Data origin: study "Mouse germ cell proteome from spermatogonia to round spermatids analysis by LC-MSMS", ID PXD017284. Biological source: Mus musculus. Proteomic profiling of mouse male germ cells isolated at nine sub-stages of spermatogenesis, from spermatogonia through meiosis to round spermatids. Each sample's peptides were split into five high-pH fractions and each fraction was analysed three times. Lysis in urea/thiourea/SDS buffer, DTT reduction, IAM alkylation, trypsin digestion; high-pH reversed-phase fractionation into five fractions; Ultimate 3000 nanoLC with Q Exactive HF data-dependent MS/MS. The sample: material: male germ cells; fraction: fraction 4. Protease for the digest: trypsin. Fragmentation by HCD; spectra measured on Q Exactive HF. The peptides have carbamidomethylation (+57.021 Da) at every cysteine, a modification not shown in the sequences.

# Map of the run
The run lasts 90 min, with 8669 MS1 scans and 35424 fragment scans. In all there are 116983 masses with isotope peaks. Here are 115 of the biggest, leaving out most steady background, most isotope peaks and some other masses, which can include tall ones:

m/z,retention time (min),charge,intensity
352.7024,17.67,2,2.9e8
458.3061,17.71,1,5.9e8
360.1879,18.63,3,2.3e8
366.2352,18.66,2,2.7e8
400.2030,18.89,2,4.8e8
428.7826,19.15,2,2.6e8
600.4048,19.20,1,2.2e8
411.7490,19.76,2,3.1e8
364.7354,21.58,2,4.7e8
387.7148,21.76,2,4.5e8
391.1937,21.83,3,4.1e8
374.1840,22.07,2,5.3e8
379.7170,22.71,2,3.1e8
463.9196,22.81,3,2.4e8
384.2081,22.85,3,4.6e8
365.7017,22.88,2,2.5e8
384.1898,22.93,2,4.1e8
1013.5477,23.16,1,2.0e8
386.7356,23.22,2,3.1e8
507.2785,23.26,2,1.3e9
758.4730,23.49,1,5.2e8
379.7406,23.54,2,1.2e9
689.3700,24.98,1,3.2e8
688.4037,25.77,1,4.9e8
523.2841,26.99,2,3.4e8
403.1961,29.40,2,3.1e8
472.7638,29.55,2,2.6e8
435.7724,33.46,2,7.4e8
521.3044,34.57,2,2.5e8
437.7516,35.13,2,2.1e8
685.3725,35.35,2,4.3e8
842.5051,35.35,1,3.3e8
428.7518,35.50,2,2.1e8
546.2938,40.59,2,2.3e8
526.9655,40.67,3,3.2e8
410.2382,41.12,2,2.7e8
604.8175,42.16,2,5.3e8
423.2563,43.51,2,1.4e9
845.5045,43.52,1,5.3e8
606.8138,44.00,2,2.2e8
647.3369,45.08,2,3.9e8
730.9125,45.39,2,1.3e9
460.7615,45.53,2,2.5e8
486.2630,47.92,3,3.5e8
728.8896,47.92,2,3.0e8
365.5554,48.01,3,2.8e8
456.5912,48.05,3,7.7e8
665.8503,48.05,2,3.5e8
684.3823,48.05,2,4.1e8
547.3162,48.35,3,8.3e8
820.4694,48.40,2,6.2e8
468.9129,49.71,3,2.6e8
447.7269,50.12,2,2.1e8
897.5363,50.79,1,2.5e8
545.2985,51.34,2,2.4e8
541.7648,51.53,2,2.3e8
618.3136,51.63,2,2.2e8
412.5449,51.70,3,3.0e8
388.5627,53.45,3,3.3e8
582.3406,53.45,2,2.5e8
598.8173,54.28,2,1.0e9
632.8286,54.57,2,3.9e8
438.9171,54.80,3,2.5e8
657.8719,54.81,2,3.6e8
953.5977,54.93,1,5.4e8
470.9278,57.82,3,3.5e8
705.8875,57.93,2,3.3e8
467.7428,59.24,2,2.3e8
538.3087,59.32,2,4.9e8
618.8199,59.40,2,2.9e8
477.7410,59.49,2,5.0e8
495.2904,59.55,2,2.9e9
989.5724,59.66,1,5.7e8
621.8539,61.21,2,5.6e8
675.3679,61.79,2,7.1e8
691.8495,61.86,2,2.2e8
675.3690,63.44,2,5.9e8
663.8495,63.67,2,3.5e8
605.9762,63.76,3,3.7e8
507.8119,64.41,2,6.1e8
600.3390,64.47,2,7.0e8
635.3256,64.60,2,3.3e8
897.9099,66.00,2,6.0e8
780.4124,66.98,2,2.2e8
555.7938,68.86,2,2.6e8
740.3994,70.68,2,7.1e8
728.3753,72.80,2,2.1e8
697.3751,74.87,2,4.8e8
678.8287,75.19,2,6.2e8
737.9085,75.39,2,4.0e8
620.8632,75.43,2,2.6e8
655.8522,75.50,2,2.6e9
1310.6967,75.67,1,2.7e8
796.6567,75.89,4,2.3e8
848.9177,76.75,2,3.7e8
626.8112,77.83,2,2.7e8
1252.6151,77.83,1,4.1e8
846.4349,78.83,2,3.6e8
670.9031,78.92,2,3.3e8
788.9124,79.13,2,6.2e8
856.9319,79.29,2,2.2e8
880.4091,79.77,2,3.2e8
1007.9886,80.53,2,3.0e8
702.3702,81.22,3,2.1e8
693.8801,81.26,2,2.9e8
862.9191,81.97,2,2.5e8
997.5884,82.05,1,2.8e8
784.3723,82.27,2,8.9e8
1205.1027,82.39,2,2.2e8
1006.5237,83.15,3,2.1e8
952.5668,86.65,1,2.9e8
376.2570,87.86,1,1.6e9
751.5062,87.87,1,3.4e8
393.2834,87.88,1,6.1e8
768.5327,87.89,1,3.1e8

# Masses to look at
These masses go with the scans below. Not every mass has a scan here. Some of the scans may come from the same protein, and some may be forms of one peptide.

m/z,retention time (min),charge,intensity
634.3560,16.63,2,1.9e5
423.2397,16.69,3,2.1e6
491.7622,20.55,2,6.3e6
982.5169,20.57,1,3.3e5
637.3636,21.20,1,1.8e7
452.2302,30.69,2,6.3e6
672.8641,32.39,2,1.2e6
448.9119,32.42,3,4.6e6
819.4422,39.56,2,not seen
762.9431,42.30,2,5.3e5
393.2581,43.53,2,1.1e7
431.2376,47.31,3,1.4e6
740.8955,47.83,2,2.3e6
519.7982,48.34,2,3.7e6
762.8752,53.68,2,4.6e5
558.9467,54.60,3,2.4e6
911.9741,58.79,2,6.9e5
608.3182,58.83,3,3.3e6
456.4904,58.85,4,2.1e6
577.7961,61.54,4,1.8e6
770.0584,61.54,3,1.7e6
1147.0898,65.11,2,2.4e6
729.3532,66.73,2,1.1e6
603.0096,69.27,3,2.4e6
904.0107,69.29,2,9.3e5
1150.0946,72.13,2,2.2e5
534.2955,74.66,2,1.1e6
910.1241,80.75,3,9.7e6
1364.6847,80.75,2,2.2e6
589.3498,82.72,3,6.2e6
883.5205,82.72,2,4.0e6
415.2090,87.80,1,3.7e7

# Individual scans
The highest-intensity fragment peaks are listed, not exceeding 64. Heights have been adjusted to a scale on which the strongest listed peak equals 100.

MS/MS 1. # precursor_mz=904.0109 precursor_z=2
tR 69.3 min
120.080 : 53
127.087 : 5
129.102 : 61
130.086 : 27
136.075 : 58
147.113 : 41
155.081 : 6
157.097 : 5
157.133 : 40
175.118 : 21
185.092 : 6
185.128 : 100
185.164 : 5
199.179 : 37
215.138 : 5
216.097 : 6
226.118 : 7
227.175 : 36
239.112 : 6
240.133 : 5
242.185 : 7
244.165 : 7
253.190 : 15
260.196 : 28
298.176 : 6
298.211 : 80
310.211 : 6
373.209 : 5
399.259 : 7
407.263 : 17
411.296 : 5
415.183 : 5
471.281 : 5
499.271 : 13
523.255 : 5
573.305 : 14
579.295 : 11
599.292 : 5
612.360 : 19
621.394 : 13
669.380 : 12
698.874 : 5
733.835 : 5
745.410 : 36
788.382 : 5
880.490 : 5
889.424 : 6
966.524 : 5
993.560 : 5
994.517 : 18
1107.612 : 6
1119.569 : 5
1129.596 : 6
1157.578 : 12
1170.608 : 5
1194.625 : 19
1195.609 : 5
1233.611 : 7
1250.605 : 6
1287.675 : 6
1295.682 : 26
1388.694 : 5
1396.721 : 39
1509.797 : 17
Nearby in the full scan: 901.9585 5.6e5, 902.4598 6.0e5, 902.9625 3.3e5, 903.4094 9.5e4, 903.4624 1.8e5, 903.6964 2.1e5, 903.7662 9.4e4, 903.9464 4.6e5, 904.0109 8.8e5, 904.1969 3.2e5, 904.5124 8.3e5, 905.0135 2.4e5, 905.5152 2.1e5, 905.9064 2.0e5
ID: ALLLTTSNKEDTLFLK, 0.99
Fragment annotation: 185.13 (b2) | 298.21 (b3) | 129.10 (y1-H2O) | 120.08 (imm. F) | 147.11 (y1) | 157.13 (a2) | 1396.72 (y12) | 199.18 (internal LL-CO) | 227.18 (internal LL) | 260.20 (y2) | 130.09 (y1-NH3) | 1295.68 (y11) | 1194.63 (y10) | 407.26 (y3) | 1509.80 (y13) | 621.39 (y5) | 242.19 (y2-H2O) | 1107.61 (y9) | 1287.68 (b12) | 215.14 (internal LT) | 698.87 (y12 2+) | 411.30 (b4) | 993.56 (y8)

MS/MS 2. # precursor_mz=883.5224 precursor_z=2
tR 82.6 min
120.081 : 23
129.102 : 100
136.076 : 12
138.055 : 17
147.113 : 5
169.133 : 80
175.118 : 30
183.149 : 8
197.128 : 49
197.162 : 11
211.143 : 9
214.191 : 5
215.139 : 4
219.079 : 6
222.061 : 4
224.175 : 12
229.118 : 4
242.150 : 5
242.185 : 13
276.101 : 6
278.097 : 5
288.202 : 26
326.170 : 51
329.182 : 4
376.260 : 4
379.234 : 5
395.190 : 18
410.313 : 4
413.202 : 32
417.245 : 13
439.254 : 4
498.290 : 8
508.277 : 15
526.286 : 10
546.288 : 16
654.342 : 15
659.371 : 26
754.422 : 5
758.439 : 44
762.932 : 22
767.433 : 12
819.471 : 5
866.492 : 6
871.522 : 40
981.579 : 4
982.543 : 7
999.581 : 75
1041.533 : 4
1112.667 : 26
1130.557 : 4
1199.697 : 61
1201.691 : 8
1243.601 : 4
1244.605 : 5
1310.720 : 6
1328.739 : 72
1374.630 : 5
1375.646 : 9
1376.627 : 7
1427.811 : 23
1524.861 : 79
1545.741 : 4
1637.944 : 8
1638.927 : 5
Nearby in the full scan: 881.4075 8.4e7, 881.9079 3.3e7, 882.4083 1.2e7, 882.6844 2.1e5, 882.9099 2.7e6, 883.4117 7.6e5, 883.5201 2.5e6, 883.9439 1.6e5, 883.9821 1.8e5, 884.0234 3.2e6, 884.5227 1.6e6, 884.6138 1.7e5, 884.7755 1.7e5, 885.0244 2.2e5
ID: KLPVESIQIVLEELR, 0.99
Fragment annotation: 169.13 (internal PV-CO) | 1524.86 (y13) | 999.58 (y8) | 1328.74 (y11) | 1199.70 (y10) | 326.17 (internal PVE) | 197.13 (internal PV) | 758.44 (y6) | 871.52 (y7) | 413.20 (internal PVES) | 175.12 (y1) | 288.20 (y2) | 659.37 (y5) | 1112.67 (y9) | 1427.81 (y12) | 762.93 (y13 2+) | 546.29 (y4) | 654.34 (internal PVESIQ) | 417.25 (y3) | 242.19 (b2) | 224.18 (b2-H2O) | 526.29 (internal PVESI) | 211.14 (internal LP) | 1637.94 (y14) | 183.15 (internal LP-CO) | 1310.72 (y11-H2O) | 214.19 (a2) | 242.15 (internal IQ) | 754.42 (y13-NH3 2+) | 819.47 (y14 2+) | 439.25 (internal LPVE) | 329.18 (internal SIQ) | 981.58 (y8-H2O) | 229.12 (internal VE)

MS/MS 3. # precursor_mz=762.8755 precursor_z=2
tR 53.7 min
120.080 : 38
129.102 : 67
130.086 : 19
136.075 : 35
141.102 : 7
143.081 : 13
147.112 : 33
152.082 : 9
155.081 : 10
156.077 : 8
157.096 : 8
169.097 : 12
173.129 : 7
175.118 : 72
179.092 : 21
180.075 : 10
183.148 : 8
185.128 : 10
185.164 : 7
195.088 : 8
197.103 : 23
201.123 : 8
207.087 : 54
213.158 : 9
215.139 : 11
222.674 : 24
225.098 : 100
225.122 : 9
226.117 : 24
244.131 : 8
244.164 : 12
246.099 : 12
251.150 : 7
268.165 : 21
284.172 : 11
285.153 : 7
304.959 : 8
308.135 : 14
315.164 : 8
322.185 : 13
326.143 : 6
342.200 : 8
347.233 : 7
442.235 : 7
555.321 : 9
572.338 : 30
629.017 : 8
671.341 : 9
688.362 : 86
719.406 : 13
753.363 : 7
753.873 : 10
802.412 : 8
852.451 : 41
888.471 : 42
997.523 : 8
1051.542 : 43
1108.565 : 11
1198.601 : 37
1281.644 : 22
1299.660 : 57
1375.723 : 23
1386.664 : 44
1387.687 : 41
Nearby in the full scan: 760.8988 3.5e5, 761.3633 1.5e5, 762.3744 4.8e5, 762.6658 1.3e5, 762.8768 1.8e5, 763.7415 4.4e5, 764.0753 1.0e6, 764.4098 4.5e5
ID: HSTFYSLPSSLER with an M+1 precursor, 0.99
Fragment annotation: 225.10 (b2) | 688.36 (y6) | 175.12 (y1) | 1299.66 (y11) | 207.09 (b2-H2O) | 1386.66 (y12) | 1051.54 (y9) | 888.47 (y8) | 120.08 (imm. F) | 1198.60 (y10) | 136.08 (imm. Y) | 197.10 (a2) | 1281.64 (y11-H2O) | 308.14 (b3-H2O) | 753.87 (parent-NH3 2+) | 671.34 (y6-NH3) | 201.12 (internal SL) | 173.13 (internal SL-CO) | 753.36 (parent-H2O 2+) | 326.14 (b3)

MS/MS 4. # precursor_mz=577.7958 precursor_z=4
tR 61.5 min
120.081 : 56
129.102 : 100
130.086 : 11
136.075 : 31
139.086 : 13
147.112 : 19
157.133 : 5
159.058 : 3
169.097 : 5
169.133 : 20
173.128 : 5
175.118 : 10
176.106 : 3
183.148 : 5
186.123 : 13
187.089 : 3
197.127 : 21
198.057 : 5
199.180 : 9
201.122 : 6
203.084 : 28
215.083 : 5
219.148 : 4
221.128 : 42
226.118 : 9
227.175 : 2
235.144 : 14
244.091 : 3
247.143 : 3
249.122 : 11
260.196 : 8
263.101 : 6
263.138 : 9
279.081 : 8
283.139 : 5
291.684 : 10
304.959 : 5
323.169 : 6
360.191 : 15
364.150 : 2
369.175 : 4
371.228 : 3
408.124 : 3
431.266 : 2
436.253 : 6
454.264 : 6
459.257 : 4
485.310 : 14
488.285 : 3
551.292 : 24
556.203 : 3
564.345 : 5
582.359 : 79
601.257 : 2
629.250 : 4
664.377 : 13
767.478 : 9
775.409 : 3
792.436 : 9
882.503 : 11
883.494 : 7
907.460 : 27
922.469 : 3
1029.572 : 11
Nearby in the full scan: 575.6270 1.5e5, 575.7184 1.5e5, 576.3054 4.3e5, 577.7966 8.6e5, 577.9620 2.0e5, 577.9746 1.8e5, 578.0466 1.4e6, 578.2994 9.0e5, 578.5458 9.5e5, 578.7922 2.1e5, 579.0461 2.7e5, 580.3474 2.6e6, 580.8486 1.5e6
ID: M(+15.99)MEN(+0.98)GIKPVYVFDGKPPQLK, 0.90
Fragment annotation: 129.10 (y1-H2O) | 582.36 (y5) | 120.08 (imm. F) | 136.08 (imm. Y) | 147.11 (y1) | 360.19 (internal PVY) | 485.31 (y4) | 882.50 (y8) | 130.09 (y1-NH3) | 1029.57 (y9) | 291.68 (y5 2+) | 767.48 (y7) | 279.08 (b2) | 260.20 (y2) | 436.25 (internal PPQL) | 323.17 (internal PPQ) | 215.08 (b2-CH4SO) | 459.26 (internal PVYV) | 488.29 (internal KPVY) | 408.12 (b3) | 371.23 (y3-NH3)

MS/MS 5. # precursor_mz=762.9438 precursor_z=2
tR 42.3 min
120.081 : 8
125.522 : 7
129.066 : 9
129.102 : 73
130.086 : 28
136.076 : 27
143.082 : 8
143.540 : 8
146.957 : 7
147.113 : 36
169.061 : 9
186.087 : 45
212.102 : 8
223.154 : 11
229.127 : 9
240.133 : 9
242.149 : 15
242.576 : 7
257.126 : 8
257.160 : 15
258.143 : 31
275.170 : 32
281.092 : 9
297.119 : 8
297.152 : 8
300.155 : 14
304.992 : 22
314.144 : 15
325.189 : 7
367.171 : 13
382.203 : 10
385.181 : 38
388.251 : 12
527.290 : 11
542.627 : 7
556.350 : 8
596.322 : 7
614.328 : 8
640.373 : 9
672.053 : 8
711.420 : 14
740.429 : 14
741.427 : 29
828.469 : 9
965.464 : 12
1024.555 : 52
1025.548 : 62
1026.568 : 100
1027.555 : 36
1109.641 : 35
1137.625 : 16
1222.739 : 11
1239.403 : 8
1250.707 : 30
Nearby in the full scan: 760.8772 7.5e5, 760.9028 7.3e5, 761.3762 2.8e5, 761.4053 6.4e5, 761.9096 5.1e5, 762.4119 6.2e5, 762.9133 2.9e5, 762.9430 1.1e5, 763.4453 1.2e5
ID: RQLEIAQGQILQK, 0.99
Fragment annotation: 129.10 (y1-H2O) | 1024.56 (b9) | 385.18 (internal AQGQ) | 147.11 (y1) | 1109.64 (y10-H2O) | 275.17 (y2) | 258.14 (y2-NH3) | 1250.71 (b11) | 130.09 (y1-NH3) | 1137.63 (b10) | 257.16 (y2-H2O) | 314.14 (internal QGQ) | 711.42 (b6) | 388.25 (y3) | 527.29 (b4) | 1222.74 (y11-H2O) | 640.37 (b5)

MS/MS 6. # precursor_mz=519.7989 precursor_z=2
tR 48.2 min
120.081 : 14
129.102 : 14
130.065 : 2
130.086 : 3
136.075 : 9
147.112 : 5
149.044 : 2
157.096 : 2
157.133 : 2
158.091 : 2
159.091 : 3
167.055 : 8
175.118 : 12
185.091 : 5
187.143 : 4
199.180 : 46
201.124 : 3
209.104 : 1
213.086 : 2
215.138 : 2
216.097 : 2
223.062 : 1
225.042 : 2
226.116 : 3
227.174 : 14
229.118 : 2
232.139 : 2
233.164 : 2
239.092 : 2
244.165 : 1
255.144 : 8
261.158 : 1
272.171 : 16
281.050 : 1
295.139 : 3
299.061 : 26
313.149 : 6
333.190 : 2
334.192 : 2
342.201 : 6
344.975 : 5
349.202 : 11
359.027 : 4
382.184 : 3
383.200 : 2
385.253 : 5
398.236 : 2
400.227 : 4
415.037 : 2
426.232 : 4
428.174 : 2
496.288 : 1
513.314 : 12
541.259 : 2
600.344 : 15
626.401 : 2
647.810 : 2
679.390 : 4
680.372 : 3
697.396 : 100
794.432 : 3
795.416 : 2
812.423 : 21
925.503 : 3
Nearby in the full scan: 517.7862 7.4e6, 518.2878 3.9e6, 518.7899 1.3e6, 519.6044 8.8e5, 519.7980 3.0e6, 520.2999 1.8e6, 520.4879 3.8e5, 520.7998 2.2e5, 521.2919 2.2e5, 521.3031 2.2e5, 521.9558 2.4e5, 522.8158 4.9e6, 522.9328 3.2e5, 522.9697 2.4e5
ID: LLDPSQIPR, 0.99
Fragment annotation: 697.40 (y6) | 199.18 (a2) | 812.42 (y7) | 272.17 (y2) | 600.34 (y5) | 227.17 (b2) | 175.12 (y1) | 513.31 (y4) | 349.20 (y6 2+) | 255.14 (y2-NH3) | 342.20 (b3) | 313.15 (internal PSQ) | 185.09 (internal PS) | 385.25 (y3) | 426.23 (internal PSQI) | 679.39 (y6-H2O) | 925.50 (y8) | 295.14 (internal PSQ-H2O) | 680.37 (y6-NH3) | 201.12 (internal LD-CO) | 229.12 (internal LD) | 158.09 (y1-NH3) | 428.17 (internal DPSQ) | 213.09 (internal DP) | 216.10 (internal SQ) | 157.10 (internal PS-CO) | 496.29 (y4-NH3)

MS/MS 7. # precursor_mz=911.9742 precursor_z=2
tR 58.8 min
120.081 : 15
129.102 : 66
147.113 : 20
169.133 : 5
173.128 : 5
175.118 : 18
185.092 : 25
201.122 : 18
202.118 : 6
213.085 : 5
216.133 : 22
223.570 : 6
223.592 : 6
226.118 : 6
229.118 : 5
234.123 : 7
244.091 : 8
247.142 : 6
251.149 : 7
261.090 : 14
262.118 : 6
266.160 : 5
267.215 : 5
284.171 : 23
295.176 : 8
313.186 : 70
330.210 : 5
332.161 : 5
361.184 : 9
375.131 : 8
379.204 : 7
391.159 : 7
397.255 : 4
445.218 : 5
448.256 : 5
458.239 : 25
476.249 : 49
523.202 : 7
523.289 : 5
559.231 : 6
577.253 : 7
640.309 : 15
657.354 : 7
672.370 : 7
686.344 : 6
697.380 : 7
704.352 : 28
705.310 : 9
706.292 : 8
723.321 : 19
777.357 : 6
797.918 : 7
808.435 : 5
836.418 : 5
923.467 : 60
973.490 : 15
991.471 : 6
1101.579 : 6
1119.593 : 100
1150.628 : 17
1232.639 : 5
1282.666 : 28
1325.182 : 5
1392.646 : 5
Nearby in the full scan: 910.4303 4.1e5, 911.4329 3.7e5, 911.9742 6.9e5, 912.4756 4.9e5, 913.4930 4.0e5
ID: LDPSKYPVPENWLHK, 0.99
Fragment annotation: 1119.59 (y9) | 313.19 (internal PSK) | 129.10 (y1-H2O) | 923.47 (y7) | 476.25 (internal PSKY) | 1282.67 (y10) | 704.35 (b6) | 284.17 (y2) | 147.11 (y1) | 201.12 (a2) | 640.31 (internal PENWL) | 295.18 (internal PSK-H2O) | 672.37 (internal PSKYPV) | 697.38 (y5) | 797.92 (y13 2+) | 1101.58 (y9-H2O) | 686.34 (b6-H2O) | 523.29 (b5-H2O) | 266.16 (y2-H2O) | 229.12 (b2) | 397.26 (y3)

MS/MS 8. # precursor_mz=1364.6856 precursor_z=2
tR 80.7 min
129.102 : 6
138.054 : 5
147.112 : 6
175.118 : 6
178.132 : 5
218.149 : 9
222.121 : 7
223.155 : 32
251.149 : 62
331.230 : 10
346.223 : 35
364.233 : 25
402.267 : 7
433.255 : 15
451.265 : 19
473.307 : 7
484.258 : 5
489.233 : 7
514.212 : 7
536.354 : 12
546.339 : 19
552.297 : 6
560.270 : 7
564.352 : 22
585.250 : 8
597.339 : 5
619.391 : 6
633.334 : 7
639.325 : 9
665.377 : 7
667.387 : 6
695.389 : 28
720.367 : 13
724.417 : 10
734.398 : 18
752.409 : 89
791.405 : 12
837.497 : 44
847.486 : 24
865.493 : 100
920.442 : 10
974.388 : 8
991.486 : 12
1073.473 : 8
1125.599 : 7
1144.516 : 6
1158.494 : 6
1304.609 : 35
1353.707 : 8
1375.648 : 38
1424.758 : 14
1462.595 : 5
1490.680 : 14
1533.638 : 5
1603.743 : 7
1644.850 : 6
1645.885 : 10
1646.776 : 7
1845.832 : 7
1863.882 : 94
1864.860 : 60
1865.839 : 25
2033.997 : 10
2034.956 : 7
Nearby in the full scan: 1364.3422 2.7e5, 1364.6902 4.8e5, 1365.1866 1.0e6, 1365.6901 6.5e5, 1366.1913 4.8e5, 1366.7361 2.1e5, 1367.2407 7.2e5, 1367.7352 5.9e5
ID: HLLSLMGIPYLDAPSEAEASCAALAK, 0.99
Fragment annotation: 865.49 (b8) | 1863.88 (y18) | 752.41 (b7) | 251.15 (b2) | 837.50 (a8) | 1375.65 (y14) | 1304.61 (y13) | 346.22 (b3-H2O) | 223.16 (a2) | 695.39 (b6) | 364.23 (b3) | 847.49 (b8-H2O) | 564.35 (b5) | 546.34 (b5-H2O) | 451.27 (b4) | 734.40 (b7-H2O) | 433.26 (b4-H2O) | 1424.76 (b13) | 1490.68 (y15) | 720.37 (y7) | 536.35 (a5) | 791.41 (y8) | 991.49 (y10) | 2034.00 (y20) | 920.44 (y9) | 331.23 (y3) | 724.42 (a7) | 218.15 (y2) | 1353.71 (b12) | 585.25 (internal PSEAEA) | 473.31 (y5) | 489.23 (internal PYLD) | 1125.60 (b10) | 402.27 (y4) | 514.21 (internal PSEAE) | 560.27 (internal PYLDA) | 633.33 (y6) | 1603.74 (y16) | 147.11 (y1) | 129.10 (y1-H2O)

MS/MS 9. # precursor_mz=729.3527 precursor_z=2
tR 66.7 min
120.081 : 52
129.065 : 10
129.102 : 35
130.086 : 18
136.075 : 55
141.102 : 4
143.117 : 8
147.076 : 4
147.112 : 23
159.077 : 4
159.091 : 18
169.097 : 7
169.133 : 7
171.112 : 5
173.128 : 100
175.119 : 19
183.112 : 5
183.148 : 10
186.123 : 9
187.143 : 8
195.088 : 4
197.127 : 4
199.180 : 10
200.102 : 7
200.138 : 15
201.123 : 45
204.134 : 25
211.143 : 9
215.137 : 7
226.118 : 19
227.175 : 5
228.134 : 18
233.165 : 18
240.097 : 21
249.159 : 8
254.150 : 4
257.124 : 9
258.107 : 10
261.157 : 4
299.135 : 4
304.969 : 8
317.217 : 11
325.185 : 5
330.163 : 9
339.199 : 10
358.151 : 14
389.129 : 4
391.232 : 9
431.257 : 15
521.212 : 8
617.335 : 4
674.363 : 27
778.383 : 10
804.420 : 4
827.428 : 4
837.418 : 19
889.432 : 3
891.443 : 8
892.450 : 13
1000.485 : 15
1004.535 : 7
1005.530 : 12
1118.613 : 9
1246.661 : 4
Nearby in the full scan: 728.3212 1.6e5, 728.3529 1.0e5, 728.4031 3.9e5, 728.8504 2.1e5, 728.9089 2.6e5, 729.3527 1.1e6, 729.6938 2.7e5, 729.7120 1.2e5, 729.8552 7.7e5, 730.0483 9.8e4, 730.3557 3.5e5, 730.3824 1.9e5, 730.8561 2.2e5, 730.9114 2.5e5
ID: SLEQYYGWNIGK, 0.99
Fragment annotation: 173.13 (a2) | 136.08 (imm. Y) | 201.12 (b2) | 129.10 (y1-H2O) | 674.36 (y6) | 204.13 (y2) | 147.11 (y1) | 240.10 (internal EQ-H2O) | 837.42 (y7) | 228.13 (internal NI) | 159.09 (imm. W) | 130.09 (y1-NH3) | 431.26 (y4) | 1000.49 (y8) | 200.14 (internal NI-CO) | 358.15 (internal GWN) | 317.22 (y3) | 258.11 (internal EQ) | 186.12 (y2-H2O) | 330.16 (b3) | 521.21 (internal YGWN) | 143.12 (internal IG-CO) | 183.11 (b2-H2O) | 171.11 (internal IG) | 617.34 (y5)

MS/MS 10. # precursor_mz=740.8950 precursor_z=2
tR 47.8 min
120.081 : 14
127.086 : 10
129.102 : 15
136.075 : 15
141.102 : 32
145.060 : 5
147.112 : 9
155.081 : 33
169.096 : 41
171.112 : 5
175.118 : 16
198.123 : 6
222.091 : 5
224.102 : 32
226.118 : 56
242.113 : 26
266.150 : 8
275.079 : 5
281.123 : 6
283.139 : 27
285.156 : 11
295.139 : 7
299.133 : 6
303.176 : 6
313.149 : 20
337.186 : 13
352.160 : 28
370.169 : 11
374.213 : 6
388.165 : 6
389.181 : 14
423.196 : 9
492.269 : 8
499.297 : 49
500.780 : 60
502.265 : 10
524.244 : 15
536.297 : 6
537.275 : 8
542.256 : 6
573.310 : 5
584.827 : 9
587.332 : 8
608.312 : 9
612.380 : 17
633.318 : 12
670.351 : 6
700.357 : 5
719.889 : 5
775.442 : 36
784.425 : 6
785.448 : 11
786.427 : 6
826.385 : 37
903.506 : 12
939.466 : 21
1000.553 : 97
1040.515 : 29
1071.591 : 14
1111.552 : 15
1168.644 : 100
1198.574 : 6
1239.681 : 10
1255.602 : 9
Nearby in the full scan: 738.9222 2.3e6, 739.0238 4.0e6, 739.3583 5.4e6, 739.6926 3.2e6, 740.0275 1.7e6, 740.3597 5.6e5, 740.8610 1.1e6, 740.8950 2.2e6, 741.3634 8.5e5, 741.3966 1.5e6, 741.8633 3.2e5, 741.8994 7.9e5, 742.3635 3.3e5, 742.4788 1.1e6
ID: GSPAPAPQYLPVAGR, 0.99
Fragment annotation: 1168.64 (y11) | 1000.55 (y9) | 500.78 (y9 2+) | 226.12 (internal PQ) | 499.30 (y5) | 169.10 (internal PA) | 775.44 (y7) | 224.10 (b3-H2O) | 141.10 (internal PA-CO) | 242.11 (b3) | 313.15 (b4) | 612.38 (y6) | 175.12 (y1) | 136.08 (imm. Y) | 389.18 (internal PQY) | 1071.59 (y10) | 337.19 (internal PAPA) | 903.51 (y8) | 285.16 (a4) | 502.27 (internal PQYL) | 1239.68 (y12) | 584.83 (y11 2+) | 266.15 (internal PAP) | 492.27 (y9-NH3 2+) | 295.14 (b4-H2O) | 198.12 (internal PQ-CO) | 303.18 (y3) | 536.30 (y10 2+) | 670.35 (internal PAPQYL) | 171.11 (internal VA) | 145.06 (b2)

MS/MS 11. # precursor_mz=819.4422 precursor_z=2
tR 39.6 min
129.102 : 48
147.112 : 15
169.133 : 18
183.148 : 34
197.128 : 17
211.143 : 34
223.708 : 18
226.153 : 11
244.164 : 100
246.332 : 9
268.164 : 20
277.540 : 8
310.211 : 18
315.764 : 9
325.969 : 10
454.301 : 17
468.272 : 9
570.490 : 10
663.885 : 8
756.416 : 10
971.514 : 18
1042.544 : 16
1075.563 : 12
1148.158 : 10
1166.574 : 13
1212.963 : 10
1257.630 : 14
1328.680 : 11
ID: LPVASQASQGTGSPIPK, 0.99
Fragment annotation: 244.16 (y2) | 129.10 (y1-H2O) | 211.14 (b2) | 183.15 (a2) | 268.16 (internal PVA) | 169.13 (internal PV-CO) | 971.51 (y10) | 310.21 (b3) | 454.30 (y4) | 197.13 (internal PV) | 1042.54 (y11) | 147.11 (y1) | 1257.63 (y13) | 1166.57 (b13-H2O) | 226.15 (y2-H2O) | 1328.68 (y14) | 756.42 (y8) | 468.27 (b5)

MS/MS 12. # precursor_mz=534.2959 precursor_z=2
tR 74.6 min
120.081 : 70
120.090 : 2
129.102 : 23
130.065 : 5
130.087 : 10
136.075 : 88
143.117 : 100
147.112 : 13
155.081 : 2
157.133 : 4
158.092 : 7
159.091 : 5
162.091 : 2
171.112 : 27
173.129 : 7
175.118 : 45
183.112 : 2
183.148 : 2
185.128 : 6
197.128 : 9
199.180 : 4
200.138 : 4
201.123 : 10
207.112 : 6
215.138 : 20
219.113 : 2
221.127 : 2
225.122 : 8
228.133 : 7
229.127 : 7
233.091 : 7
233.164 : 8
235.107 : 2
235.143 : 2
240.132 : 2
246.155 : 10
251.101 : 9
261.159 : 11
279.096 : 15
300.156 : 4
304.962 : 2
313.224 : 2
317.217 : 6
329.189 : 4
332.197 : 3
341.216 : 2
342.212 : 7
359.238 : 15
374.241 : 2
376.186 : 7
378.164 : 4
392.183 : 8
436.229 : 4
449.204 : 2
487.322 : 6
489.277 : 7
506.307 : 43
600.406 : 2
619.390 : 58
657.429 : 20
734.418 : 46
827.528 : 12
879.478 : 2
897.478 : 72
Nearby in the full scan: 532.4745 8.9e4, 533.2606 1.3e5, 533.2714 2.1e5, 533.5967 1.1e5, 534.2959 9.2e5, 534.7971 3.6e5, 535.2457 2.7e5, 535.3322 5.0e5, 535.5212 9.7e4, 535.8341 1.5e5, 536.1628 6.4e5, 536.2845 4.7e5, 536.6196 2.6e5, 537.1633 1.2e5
ID: AVYDIFLAR, 0.99
Fragment annotation: 143.12 (a2) | 136.08 (imm. Y) | 897.48 (y7) | 120.08 (imm. F) | 619.39 (y5) | 734.42 (y6) | 175.12 (y1) | 506.31 (y4) | 171.11 (b2) | 359.24 (y3) | 279.10 (internal YD) | 261.16 (internal IF) | 246.16 (y2) | 251.10 (internal YD-CO) | 233.16 (internal IF-CO) | 392.18 (internal YDI) | 158.09 (y1-NH3) | 376.19 (internal DIF) | 229.13 (y2-NH3) | 489.28 (y4-NH3) | 342.21 (y3-NH3) | 185.13 (internal LA) | 157.13 (internal LA-CO) | 378.16 (internal VYD) | 332.20 (internal FLA) | 374.24 (internal IFL) | 449.20 (b4) | 879.48 (y7-H2O)

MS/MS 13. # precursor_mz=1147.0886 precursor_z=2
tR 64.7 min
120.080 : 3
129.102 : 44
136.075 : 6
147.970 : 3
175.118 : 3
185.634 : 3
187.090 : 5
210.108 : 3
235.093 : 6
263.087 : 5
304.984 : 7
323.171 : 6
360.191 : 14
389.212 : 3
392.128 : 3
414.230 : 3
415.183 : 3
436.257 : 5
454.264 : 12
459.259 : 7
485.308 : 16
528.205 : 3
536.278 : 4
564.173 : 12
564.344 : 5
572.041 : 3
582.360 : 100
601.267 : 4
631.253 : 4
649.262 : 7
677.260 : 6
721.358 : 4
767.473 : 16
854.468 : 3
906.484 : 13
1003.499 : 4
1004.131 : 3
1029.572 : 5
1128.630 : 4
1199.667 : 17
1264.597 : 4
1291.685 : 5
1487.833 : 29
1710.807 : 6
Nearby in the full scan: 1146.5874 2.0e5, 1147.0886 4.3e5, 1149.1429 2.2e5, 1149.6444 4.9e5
ID: M(+15.99)MENGVKPVYVFDGKPPQLK, 0.50; else MM(+15.99)ENGVKPVYVFDGKPPQLK, 0.35
Same sequence; the site is what is uncertain.
Fragment annotation under the best match: 582.36 (y5) | 129.10 (y1-H2O) | 1487.83 (y13) | 767.47 (y7) | 485.31 (y4) | 360.19 (internal PVY) | 459.26 (internal PVYV) | 323.17 (internal PPQ) | 136.08 (imm. Y) | 1291.69 (y11) | 1029.57 (y9) | 436.26 (internal PPQL) | 1128.63 (y10) | 1264.60 (b11) | 120.08 (imm. F)

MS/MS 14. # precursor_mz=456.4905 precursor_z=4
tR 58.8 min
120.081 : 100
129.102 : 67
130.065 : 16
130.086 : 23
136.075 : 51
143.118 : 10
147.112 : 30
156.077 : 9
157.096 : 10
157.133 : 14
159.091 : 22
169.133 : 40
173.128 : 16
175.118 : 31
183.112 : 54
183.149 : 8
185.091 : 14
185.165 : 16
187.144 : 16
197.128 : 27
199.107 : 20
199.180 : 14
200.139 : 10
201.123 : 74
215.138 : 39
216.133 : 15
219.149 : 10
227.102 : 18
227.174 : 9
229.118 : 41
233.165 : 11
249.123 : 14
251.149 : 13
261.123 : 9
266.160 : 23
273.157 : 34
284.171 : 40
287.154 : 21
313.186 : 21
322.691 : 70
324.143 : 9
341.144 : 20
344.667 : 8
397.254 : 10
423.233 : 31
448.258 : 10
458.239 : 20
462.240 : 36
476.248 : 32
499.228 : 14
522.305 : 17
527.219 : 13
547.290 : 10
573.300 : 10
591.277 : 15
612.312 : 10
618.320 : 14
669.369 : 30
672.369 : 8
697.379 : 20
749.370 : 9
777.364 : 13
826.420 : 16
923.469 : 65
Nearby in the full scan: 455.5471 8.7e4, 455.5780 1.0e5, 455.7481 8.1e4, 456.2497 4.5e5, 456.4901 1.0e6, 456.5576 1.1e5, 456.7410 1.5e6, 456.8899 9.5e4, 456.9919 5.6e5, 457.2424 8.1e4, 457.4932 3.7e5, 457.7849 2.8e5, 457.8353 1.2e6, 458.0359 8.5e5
The same neutral mass as scan 7, at another charge and at about the same time. Shared peaks include that scan's b2, y1, y2, y3, y5 and y7.
ID: LDPSKYPVPENWLHK, 0.99
Fragment annotation: 201.12 (a2) | 129.10 (y1-H2O) | 923.47 (y7) | 136.08 (imm. Y) | 229.12 (b2) | 284.17 (y2) | 462.24 (y7 2+) | 476.25 (internal PSKY) | 147.11 (y1) | 130.09 (y1-NH3) | 266.16 (y2-H2O) | 159.09 (imm. W) | 313.19 (internal PSK) | 697.38 (y5) | 341.14 (internal PEN) | 826.42 (y6) | 777.36 (internal PENWLH) | 573.30 (internal PSKYP) | 397.25 (y3) | 672.37 (internal PSKYPV)

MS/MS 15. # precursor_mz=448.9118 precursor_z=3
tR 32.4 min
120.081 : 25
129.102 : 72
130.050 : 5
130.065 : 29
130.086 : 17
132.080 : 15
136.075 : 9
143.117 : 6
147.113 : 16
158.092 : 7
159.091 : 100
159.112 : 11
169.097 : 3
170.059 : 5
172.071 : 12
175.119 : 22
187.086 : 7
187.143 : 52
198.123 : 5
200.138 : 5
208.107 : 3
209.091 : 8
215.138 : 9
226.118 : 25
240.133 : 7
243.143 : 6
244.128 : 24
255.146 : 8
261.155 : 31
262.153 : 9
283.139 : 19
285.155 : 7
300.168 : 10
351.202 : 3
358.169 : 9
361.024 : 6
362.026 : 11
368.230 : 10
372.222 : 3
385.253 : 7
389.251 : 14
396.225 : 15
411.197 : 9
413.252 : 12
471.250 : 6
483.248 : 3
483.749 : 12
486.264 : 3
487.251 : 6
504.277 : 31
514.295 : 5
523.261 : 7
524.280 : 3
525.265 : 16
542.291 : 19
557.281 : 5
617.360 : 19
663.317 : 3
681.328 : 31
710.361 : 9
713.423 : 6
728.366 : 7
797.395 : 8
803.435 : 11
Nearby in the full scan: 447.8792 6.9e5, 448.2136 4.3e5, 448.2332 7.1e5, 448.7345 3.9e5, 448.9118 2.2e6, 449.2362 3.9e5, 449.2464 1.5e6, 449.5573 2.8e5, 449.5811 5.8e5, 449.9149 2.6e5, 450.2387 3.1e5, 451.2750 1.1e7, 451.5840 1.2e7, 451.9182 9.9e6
ID: KGNLEWLDKNK, 0.99
Fragment annotation: 159.09 (imm. W) | 129.10 (y1-H2O) | 261.16 (y2) | 504.28 (y4) | 244.13 (y2-NH3) | 617.36 (y5) | 542.29 (b5) | 283.14 (b3-NH3) | 130.09 (y1-NH3) | 147.11 (y1) | 525.27 (b5-NH3) | 396.23 (b4-NH3) | 389.25 (y3) | 172.07 (internal GN) | 413.25 (b4) | 803.44 (y6) | 300.17 (b3) | 710.36 (b6-H2O) | 358.17 (internal DKN) | 728.37 (b6) | 285.16 (internal GNL) | 385.25 (a4) | 243.14 (y2-H2O) | 487.25 (y4-NH3) | 514.30 (a5) | 198.12 (b4-H2O 2+) | 372.22 (y3-NH3) | 486.26 (y4-H2O) | 169.10 (b2-NH3) | 524.28 (b5-H2O)

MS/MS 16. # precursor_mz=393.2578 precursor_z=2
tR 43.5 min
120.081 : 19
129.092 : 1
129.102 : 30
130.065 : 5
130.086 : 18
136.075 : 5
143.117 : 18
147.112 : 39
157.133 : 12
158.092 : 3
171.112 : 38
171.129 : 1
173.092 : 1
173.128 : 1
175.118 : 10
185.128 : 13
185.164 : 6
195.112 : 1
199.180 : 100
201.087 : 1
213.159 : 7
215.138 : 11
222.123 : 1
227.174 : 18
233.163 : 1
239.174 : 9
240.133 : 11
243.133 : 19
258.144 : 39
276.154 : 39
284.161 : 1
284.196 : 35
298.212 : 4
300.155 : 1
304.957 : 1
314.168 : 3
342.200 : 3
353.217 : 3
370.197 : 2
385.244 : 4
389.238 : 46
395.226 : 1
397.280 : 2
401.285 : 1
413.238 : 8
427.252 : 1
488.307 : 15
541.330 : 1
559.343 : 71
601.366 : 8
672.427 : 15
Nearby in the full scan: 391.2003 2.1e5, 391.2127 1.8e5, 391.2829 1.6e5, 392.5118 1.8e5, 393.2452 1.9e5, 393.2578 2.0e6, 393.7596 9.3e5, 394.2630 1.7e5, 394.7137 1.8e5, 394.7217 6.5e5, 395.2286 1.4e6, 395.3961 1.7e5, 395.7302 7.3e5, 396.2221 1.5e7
ID: LIAVLEK, 0.60; else LLAVLEK, 0.35
The sequence fits with Ile and with Leu.
Fragment annotation under the best match: 199.18 (a2) | 559.34 (y5) | 389.24 (y3) | 276.15 (y2) | 258.14 (y2-H2O) | 147.11 (y1) | 171.11 (internal AV) | 284.20 (internal IAV) | 129.10 (y1-H2O) | 243.13 (internal LE) | 143.12 (internal AV-CO) | 130.09 (y1-NH3) | 227.17 (b2) | 488.31 (y4) | 672.43 (y6) | 185.13 (internal IA) | 157.13 (internal IA-CO) | 215.14 (internal LE-CO) | 413.24 (internal AVLE) | 213.16 (internal VL) | 185.16 (internal VL-CO) | 298.21 (b3) | 342.20 (internal VLE) | 397.28 (b4) | 541.33 (y5-H2O)

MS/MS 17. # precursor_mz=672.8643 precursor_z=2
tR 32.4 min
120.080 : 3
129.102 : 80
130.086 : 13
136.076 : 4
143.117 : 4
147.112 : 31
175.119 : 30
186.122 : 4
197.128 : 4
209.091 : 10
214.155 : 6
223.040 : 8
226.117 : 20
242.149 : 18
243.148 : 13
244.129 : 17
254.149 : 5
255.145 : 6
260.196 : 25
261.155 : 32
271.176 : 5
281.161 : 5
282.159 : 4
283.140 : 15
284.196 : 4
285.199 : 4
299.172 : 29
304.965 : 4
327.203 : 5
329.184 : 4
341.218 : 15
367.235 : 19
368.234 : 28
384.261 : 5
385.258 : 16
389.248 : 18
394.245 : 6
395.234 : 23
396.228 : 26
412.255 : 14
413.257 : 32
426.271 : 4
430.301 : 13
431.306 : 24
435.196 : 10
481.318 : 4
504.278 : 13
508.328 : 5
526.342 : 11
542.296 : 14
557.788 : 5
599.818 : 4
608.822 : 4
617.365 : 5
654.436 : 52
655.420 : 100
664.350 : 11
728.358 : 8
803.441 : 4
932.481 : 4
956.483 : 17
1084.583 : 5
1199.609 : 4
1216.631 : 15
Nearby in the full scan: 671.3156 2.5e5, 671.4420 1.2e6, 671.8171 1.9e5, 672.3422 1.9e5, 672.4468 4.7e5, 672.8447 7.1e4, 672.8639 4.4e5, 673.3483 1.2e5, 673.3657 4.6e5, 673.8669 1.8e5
Same neutral mass as scan 15, in a different charge state and at about the same time. The peaks in common include scan 15's b5, b6, y1, y2, y3, y4, y5 and y6.
ID: KGNLEWLDKNK, 0.99
Fragment annotation: 129.10 (y1-H2O) | 413.26 (b4) | 261.16 (y2) | 147.11 (y1) | 396.23 (b4-NH3) | 395.23 (b4-H2O) | 389.25 (y3) | 956.48 (b8) | 244.13 (y2-NH3) | 385.26 (a4) | 1216.63 (y10) | 283.14 (b3-NH3) | 542.30 (b5) | 504.28 (y4) | 130.09 (y1-NH3) | 664.35 (parent-NH3 2+) | 728.36 (b6) | 617.37 (y5) | 1084.58 (b9) | 282.16 (b3-H2O) | 1199.61 (y10-NH3) | 803.44 (y6) | 608.82 (y10 2+) | 599.82 (b10 2+) | 186.12 (b2) | 932.48 (y7)

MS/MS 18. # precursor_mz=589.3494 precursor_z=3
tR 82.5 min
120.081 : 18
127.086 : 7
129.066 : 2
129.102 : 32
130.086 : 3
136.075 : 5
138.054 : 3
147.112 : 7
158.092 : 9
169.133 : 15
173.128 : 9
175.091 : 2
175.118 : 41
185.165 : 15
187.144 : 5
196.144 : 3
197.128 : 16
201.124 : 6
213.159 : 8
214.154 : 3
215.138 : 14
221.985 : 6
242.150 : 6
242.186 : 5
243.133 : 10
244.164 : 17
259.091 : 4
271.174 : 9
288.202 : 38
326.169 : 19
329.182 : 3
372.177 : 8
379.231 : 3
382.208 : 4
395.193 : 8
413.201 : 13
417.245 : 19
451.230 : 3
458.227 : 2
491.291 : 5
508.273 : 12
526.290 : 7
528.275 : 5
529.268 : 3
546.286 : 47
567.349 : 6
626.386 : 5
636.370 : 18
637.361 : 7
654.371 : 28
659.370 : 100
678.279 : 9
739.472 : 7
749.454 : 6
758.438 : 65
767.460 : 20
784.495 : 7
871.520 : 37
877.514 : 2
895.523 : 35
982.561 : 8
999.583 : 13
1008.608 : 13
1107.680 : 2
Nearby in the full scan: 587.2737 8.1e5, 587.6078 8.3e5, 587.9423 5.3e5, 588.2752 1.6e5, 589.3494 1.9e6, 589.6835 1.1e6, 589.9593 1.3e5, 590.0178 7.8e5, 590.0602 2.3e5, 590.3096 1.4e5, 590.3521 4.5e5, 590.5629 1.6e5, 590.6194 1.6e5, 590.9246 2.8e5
The same neutral mass as scan 2, in a different charge state and at about the same time. The peaks in common include scan 2's y1, y2, y3, y4, y5, y6, y7 and y8.
ID: KLPVESIQIVLEELR, 0.99
Fragment annotation: 659.37 (y5) | 758.44 (y6) | 546.29 (y4) | 175.12 (y1) | 288.20 (y2) | 871.52 (y7) | 895.52 (b8) | 767.46 (b7) | 417.25 (y3) | 326.17 (internal PVE) | 636.37 (b6-H2O) | 197.13 (internal PV) | 185.17 (internal IV-CO) | 169.13 (internal PV-CO) | 215.14 (internal LE-CO) | 1008.61 (b9) | 999.58 (y8) | 413.20 (internal PVES) | 243.13 (internal LE) | 271.17 (y2-NH3) | 173.13 (internal SI-CO) | 158.09 (y1-NH3) | 213.16 (internal IV) | 372.18 (internal LEE) | 982.56 (y8-NH3) | 739.47 (a7) | 637.36 (b6-NH3) | 242.15 (internal IQ) | 567.35 (b5) | 201.12 (internal SI) | 749.45 (b7-H2O) | 242.19 (b2) | 491.29 (y8-H2O 2+) | 528.28 (y4-H2O) | 259.09 (internal EE) | 329.18 (internal SIQ) | 214.15 (internal IQ-CO) | 877.51 (b8-H2O) | 458.23 (internal ESIQ) | 1107.68 (b10)

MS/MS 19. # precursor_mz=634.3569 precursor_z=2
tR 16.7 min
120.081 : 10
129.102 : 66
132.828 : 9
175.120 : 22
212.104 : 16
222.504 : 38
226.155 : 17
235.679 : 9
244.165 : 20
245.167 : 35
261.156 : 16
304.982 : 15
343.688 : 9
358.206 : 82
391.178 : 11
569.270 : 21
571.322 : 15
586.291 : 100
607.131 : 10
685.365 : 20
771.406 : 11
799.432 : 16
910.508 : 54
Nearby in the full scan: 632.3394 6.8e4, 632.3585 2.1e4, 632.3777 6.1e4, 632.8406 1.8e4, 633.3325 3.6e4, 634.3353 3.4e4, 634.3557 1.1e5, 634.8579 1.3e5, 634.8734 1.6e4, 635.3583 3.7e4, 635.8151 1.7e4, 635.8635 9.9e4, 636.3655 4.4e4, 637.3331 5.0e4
ID: RAGSVDVPKPNK, 0.90
Fragment annotation: 586.29 (b6) | 358.21 (y3) | 129.10 (y1-H2O) | 910.51 (b9) | 569.27 (b6-NH3) | 685.37 (b7) | 226.16 (internal PK) | 261.16 (y2) | 212.10 (internal PN)

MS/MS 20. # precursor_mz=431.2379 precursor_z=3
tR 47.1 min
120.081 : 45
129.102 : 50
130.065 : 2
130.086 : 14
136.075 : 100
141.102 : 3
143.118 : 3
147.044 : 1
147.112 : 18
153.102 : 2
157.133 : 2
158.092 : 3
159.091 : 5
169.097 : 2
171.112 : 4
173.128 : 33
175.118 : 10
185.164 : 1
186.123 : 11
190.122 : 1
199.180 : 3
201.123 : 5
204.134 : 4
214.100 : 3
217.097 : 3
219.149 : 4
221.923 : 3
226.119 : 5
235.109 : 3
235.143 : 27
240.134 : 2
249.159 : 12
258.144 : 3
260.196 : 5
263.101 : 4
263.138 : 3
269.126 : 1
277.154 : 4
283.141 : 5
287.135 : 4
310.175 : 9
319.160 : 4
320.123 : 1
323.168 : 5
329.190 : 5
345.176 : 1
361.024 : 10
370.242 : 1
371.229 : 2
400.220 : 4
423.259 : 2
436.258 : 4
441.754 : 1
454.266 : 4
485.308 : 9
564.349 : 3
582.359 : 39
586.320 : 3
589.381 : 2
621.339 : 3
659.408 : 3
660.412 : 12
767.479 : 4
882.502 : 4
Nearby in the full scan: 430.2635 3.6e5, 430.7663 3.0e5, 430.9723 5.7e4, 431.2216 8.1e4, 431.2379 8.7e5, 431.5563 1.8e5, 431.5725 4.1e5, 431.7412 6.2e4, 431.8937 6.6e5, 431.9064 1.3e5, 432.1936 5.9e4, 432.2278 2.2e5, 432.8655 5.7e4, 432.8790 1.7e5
Against scan 4, this peptide measures about 1016.46 Da lighter. Recurring here: scan 4's y1, y2, y4, y5, y7 and y8.
ID: YVFDGKPPQLK, 0.99
Fragment annotation: 136.08 (imm. Y) | 129.10 (y1-H2O) | 120.08 (imm. F) | 582.36 (y5) | 235.14 (a2) | 147.11 (y1) | 130.09 (y1-NH3) | 186.12 (internal GK) | 485.31 (y4) | 226.12 (internal PQ) | 323.17 (internal PPQ) | 260.20 (y2) | 767.48 (y7) | 263.10 (internal FD) | 882.50 (y8) | 263.14 (b2) | 371.23 (y3-NH3) | 370.24 (y3-H2O) | 320.12 (internal FDG) | 441.75 (y8 2+)

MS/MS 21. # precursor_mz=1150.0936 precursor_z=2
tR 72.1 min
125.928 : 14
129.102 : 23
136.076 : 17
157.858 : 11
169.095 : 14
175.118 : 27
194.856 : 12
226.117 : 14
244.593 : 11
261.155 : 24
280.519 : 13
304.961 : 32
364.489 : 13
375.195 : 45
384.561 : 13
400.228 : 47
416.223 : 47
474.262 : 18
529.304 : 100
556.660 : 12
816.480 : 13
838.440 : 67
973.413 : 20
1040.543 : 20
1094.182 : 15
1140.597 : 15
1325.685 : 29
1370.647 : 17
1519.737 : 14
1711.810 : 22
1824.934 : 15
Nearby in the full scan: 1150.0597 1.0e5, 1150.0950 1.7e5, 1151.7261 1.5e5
ID: RKDGVFLYFEDNAGVIVNNK with an M+1 precursor, 0.90
Fragment annotation: 400.23 (b3) | 375.20 (y3) | 261.16 (y2) | 129.10 (y1-H2O) | 1711.81 (b15) | 474.26 (y4) | 136.08 (imm. Y) | 1370.65 (b11) | 1140.60 (parent-H2O 2+) | 1824.93 (b16) | 816.48 (b7)

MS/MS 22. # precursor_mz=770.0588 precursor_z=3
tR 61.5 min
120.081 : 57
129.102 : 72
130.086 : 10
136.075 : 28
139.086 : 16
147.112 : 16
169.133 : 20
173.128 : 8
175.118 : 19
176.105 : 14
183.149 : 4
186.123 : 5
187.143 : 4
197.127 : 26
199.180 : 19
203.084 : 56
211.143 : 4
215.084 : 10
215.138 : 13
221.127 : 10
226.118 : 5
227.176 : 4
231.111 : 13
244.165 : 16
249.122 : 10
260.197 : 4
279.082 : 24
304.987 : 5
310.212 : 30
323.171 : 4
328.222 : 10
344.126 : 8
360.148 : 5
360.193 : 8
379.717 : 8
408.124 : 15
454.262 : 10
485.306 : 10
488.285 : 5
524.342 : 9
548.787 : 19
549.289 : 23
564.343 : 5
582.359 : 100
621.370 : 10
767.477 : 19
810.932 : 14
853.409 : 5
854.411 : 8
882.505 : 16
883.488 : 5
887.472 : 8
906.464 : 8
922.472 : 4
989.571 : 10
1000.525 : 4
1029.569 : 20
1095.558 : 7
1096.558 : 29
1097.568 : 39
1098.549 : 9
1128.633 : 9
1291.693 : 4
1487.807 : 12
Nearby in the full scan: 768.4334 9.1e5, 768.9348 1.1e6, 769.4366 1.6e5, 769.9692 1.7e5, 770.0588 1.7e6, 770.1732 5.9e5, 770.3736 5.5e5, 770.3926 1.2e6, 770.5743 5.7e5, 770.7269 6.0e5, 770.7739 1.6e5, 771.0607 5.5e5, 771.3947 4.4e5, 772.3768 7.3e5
The same neutral mass as scan 4, in a different charge state and at about the same time. A modification may sit on another residue here, which would move the fragments between the two sites. Recurring here: that scan's b3, y1, y2, y4, y5, y7, y8 and y9.
ID: MM(+15.99)EN(+0.98)GIKPVYVFDGKPPQLK, 0.50; else M(+15.99)MEN(+0.98)GIKPVYVFDGKPPQLK, 0.45
Same sequence; the site is what is uncertain.
Fragment annotation under the best match: 582.36 (y5) | 129.10 (y1-H2O) | 120.08 (imm. F) | 136.08 (imm. Y) | 279.08 (b2) | 1029.57 (y9) | 767.48 (y7) | 147.11 (y1) | 882.51 (y8) | 408.12 (b3) | 1487.81 (y13) | 130.09 (y1-NH3) | 485.31 (y4) | 215.08 (b2-CH4SO) | 1128.63 (y10) | 344.13 (b3-CH4SO) | 360.19 (internal PVY) | 488.29 (internal KPVY) | 323.17 (internal PPQ) | 260.20 (y2) | 1291.69 (y11)

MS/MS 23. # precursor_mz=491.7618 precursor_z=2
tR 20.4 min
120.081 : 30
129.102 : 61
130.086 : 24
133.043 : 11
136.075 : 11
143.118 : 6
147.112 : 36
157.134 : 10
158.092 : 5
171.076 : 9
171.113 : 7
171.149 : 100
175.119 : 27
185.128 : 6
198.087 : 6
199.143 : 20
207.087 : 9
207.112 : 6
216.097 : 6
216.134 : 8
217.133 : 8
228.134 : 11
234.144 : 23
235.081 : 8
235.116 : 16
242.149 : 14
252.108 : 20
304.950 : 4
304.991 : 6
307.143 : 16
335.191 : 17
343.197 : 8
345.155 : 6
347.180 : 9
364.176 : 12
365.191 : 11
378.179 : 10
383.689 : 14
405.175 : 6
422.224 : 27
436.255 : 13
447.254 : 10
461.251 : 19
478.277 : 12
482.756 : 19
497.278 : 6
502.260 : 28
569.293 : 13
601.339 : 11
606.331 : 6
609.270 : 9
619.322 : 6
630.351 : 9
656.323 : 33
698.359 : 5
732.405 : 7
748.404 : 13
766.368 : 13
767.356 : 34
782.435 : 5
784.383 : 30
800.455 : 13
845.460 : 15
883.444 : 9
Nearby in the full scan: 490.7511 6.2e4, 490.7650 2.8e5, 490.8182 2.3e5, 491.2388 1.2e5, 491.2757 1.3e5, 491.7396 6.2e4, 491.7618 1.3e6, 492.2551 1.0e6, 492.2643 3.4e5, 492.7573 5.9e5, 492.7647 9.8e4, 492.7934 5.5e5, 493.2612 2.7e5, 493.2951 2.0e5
ID: VVQSFSTSK, 0.99
Fragment annotation: 171.15 (a2) | 129.10 (y1-H2O) | 147.11 (y1) | 767.36 (y7-NH3) | 656.32 (y6) | 784.38 (y7) | 120.08 (imm. F) | 422.22 (y4) | 130.09 (y1-NH3) | 234.14 (y2) | 199.14 (b2) | 482.76 (parent-H2O 2+) | 335.19 (y3) | 383.69 (y7-H2O 2+) | 569.29 (y5) | 766.37 (y7-H2O) | 228.13 (internal VQ) | 883.44 (y8) | 216.13 (y2-H2O) | 198.09 (internal QS-H2O) | 216.10 (internal QS)

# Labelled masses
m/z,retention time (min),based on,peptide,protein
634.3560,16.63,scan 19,RAGSVDVPKPNK,Nop2
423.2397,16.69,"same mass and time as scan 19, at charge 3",RAGSVDVPKPNK,Nop2
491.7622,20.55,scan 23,VVQSFSTSK,Yeats2
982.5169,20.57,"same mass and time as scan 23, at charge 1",VVQSFSTSK,Yeats2
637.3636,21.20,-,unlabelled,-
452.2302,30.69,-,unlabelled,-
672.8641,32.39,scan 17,KGNLEWLDKNK,Vps25
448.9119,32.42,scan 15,KGNLEWLDKNK,Vps25
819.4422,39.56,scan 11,LPVASQASQGTGSPIPK,Yeats2
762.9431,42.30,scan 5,RQLEIAQGQILQK,Maco1
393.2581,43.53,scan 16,LIAVLEK (I or L uncertain),Tax1bp1 (or a close relative)
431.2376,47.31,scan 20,YVFDGKPPQLK,Fen1
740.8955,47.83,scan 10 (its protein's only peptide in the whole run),GSPAPAPQYLPVAGR,Hrob (rests on one peptide)
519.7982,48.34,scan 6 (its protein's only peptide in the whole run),LLDPSQIPR,Alg8 (rests on one peptide)
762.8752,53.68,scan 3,HSTFYSLPSSLER with an M+1 precursor,Yeats2
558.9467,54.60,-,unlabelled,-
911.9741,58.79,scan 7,LDPSKYPVPENWLHK,Fen1
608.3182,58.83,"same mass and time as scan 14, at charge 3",LDPSKYPVPENWLHK,Fen1
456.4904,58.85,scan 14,LDPSKYPVPENWLHK,Fen1
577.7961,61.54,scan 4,M(+15.99)MEN(+0.98)GIKPVYVFDGKPPQLK,Fen1
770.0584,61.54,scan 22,MM(+15.99)EN(+0.98)GIKPVYVFDGKPPQLK (site uncertain),Fen1
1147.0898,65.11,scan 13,M(+15.99)MENGVKPVYVFDGKPPQLK (site uncertain),a variant or close relative of Fen1
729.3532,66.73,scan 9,SLEQYYGWNIGK,Yeats2
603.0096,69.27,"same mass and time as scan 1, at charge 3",ALLLTTSNKEDTLFLK,Tax1bp1
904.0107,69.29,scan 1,ALLLTTSNKEDTLFLK,Tax1bp1
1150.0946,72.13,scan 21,RKDGVFLYFEDNAGVIVNNK with an M+1 precursor,Rpl23
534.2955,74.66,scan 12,AVYDIFLAR,Ttf2
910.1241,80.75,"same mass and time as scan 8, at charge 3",HLLSLMGIPYLDAPSEAEASCAALAK,Fen1
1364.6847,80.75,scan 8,HLLSLMGIPYLDAPSEAEASCAALAK,Fen1
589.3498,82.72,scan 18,KLPVESIQIVLEELR,Vps25
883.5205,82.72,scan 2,KLPVESIQIVLEELR,Vps25
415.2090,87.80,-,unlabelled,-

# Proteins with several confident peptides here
- Scans 1 and 16: 2 peptides of Tax1-binding protein 1 homolog (Tax1bp1, Q3UKC1). These scans cover residues 167-173 and 338-353 of its 814 residues. 1 of the peptides could also come from a close relative.
- Scans 2, 15, 17 and 18: 2 peptides of Vacuolar protein-sorting-associated protein 25 (Vps25, Q9CQ80). These scans cover residues 68-82 and 84-94 of its 176 residues.
- Scans 3, 9, 11 and 23: 4 peptides of YEATS domain-containing protein 2 (Yeats2, Q3TUF7). These scans cover residues 393-405, 522-538, 1060-1068 and 1163-1174 of its 1407 residues.
- Scans 4, 7, 8, 13, 14, 20 and 22: 5 peptides of Flap endonuclease 1 (Fen1, Q8C5X6) or of its close relatives.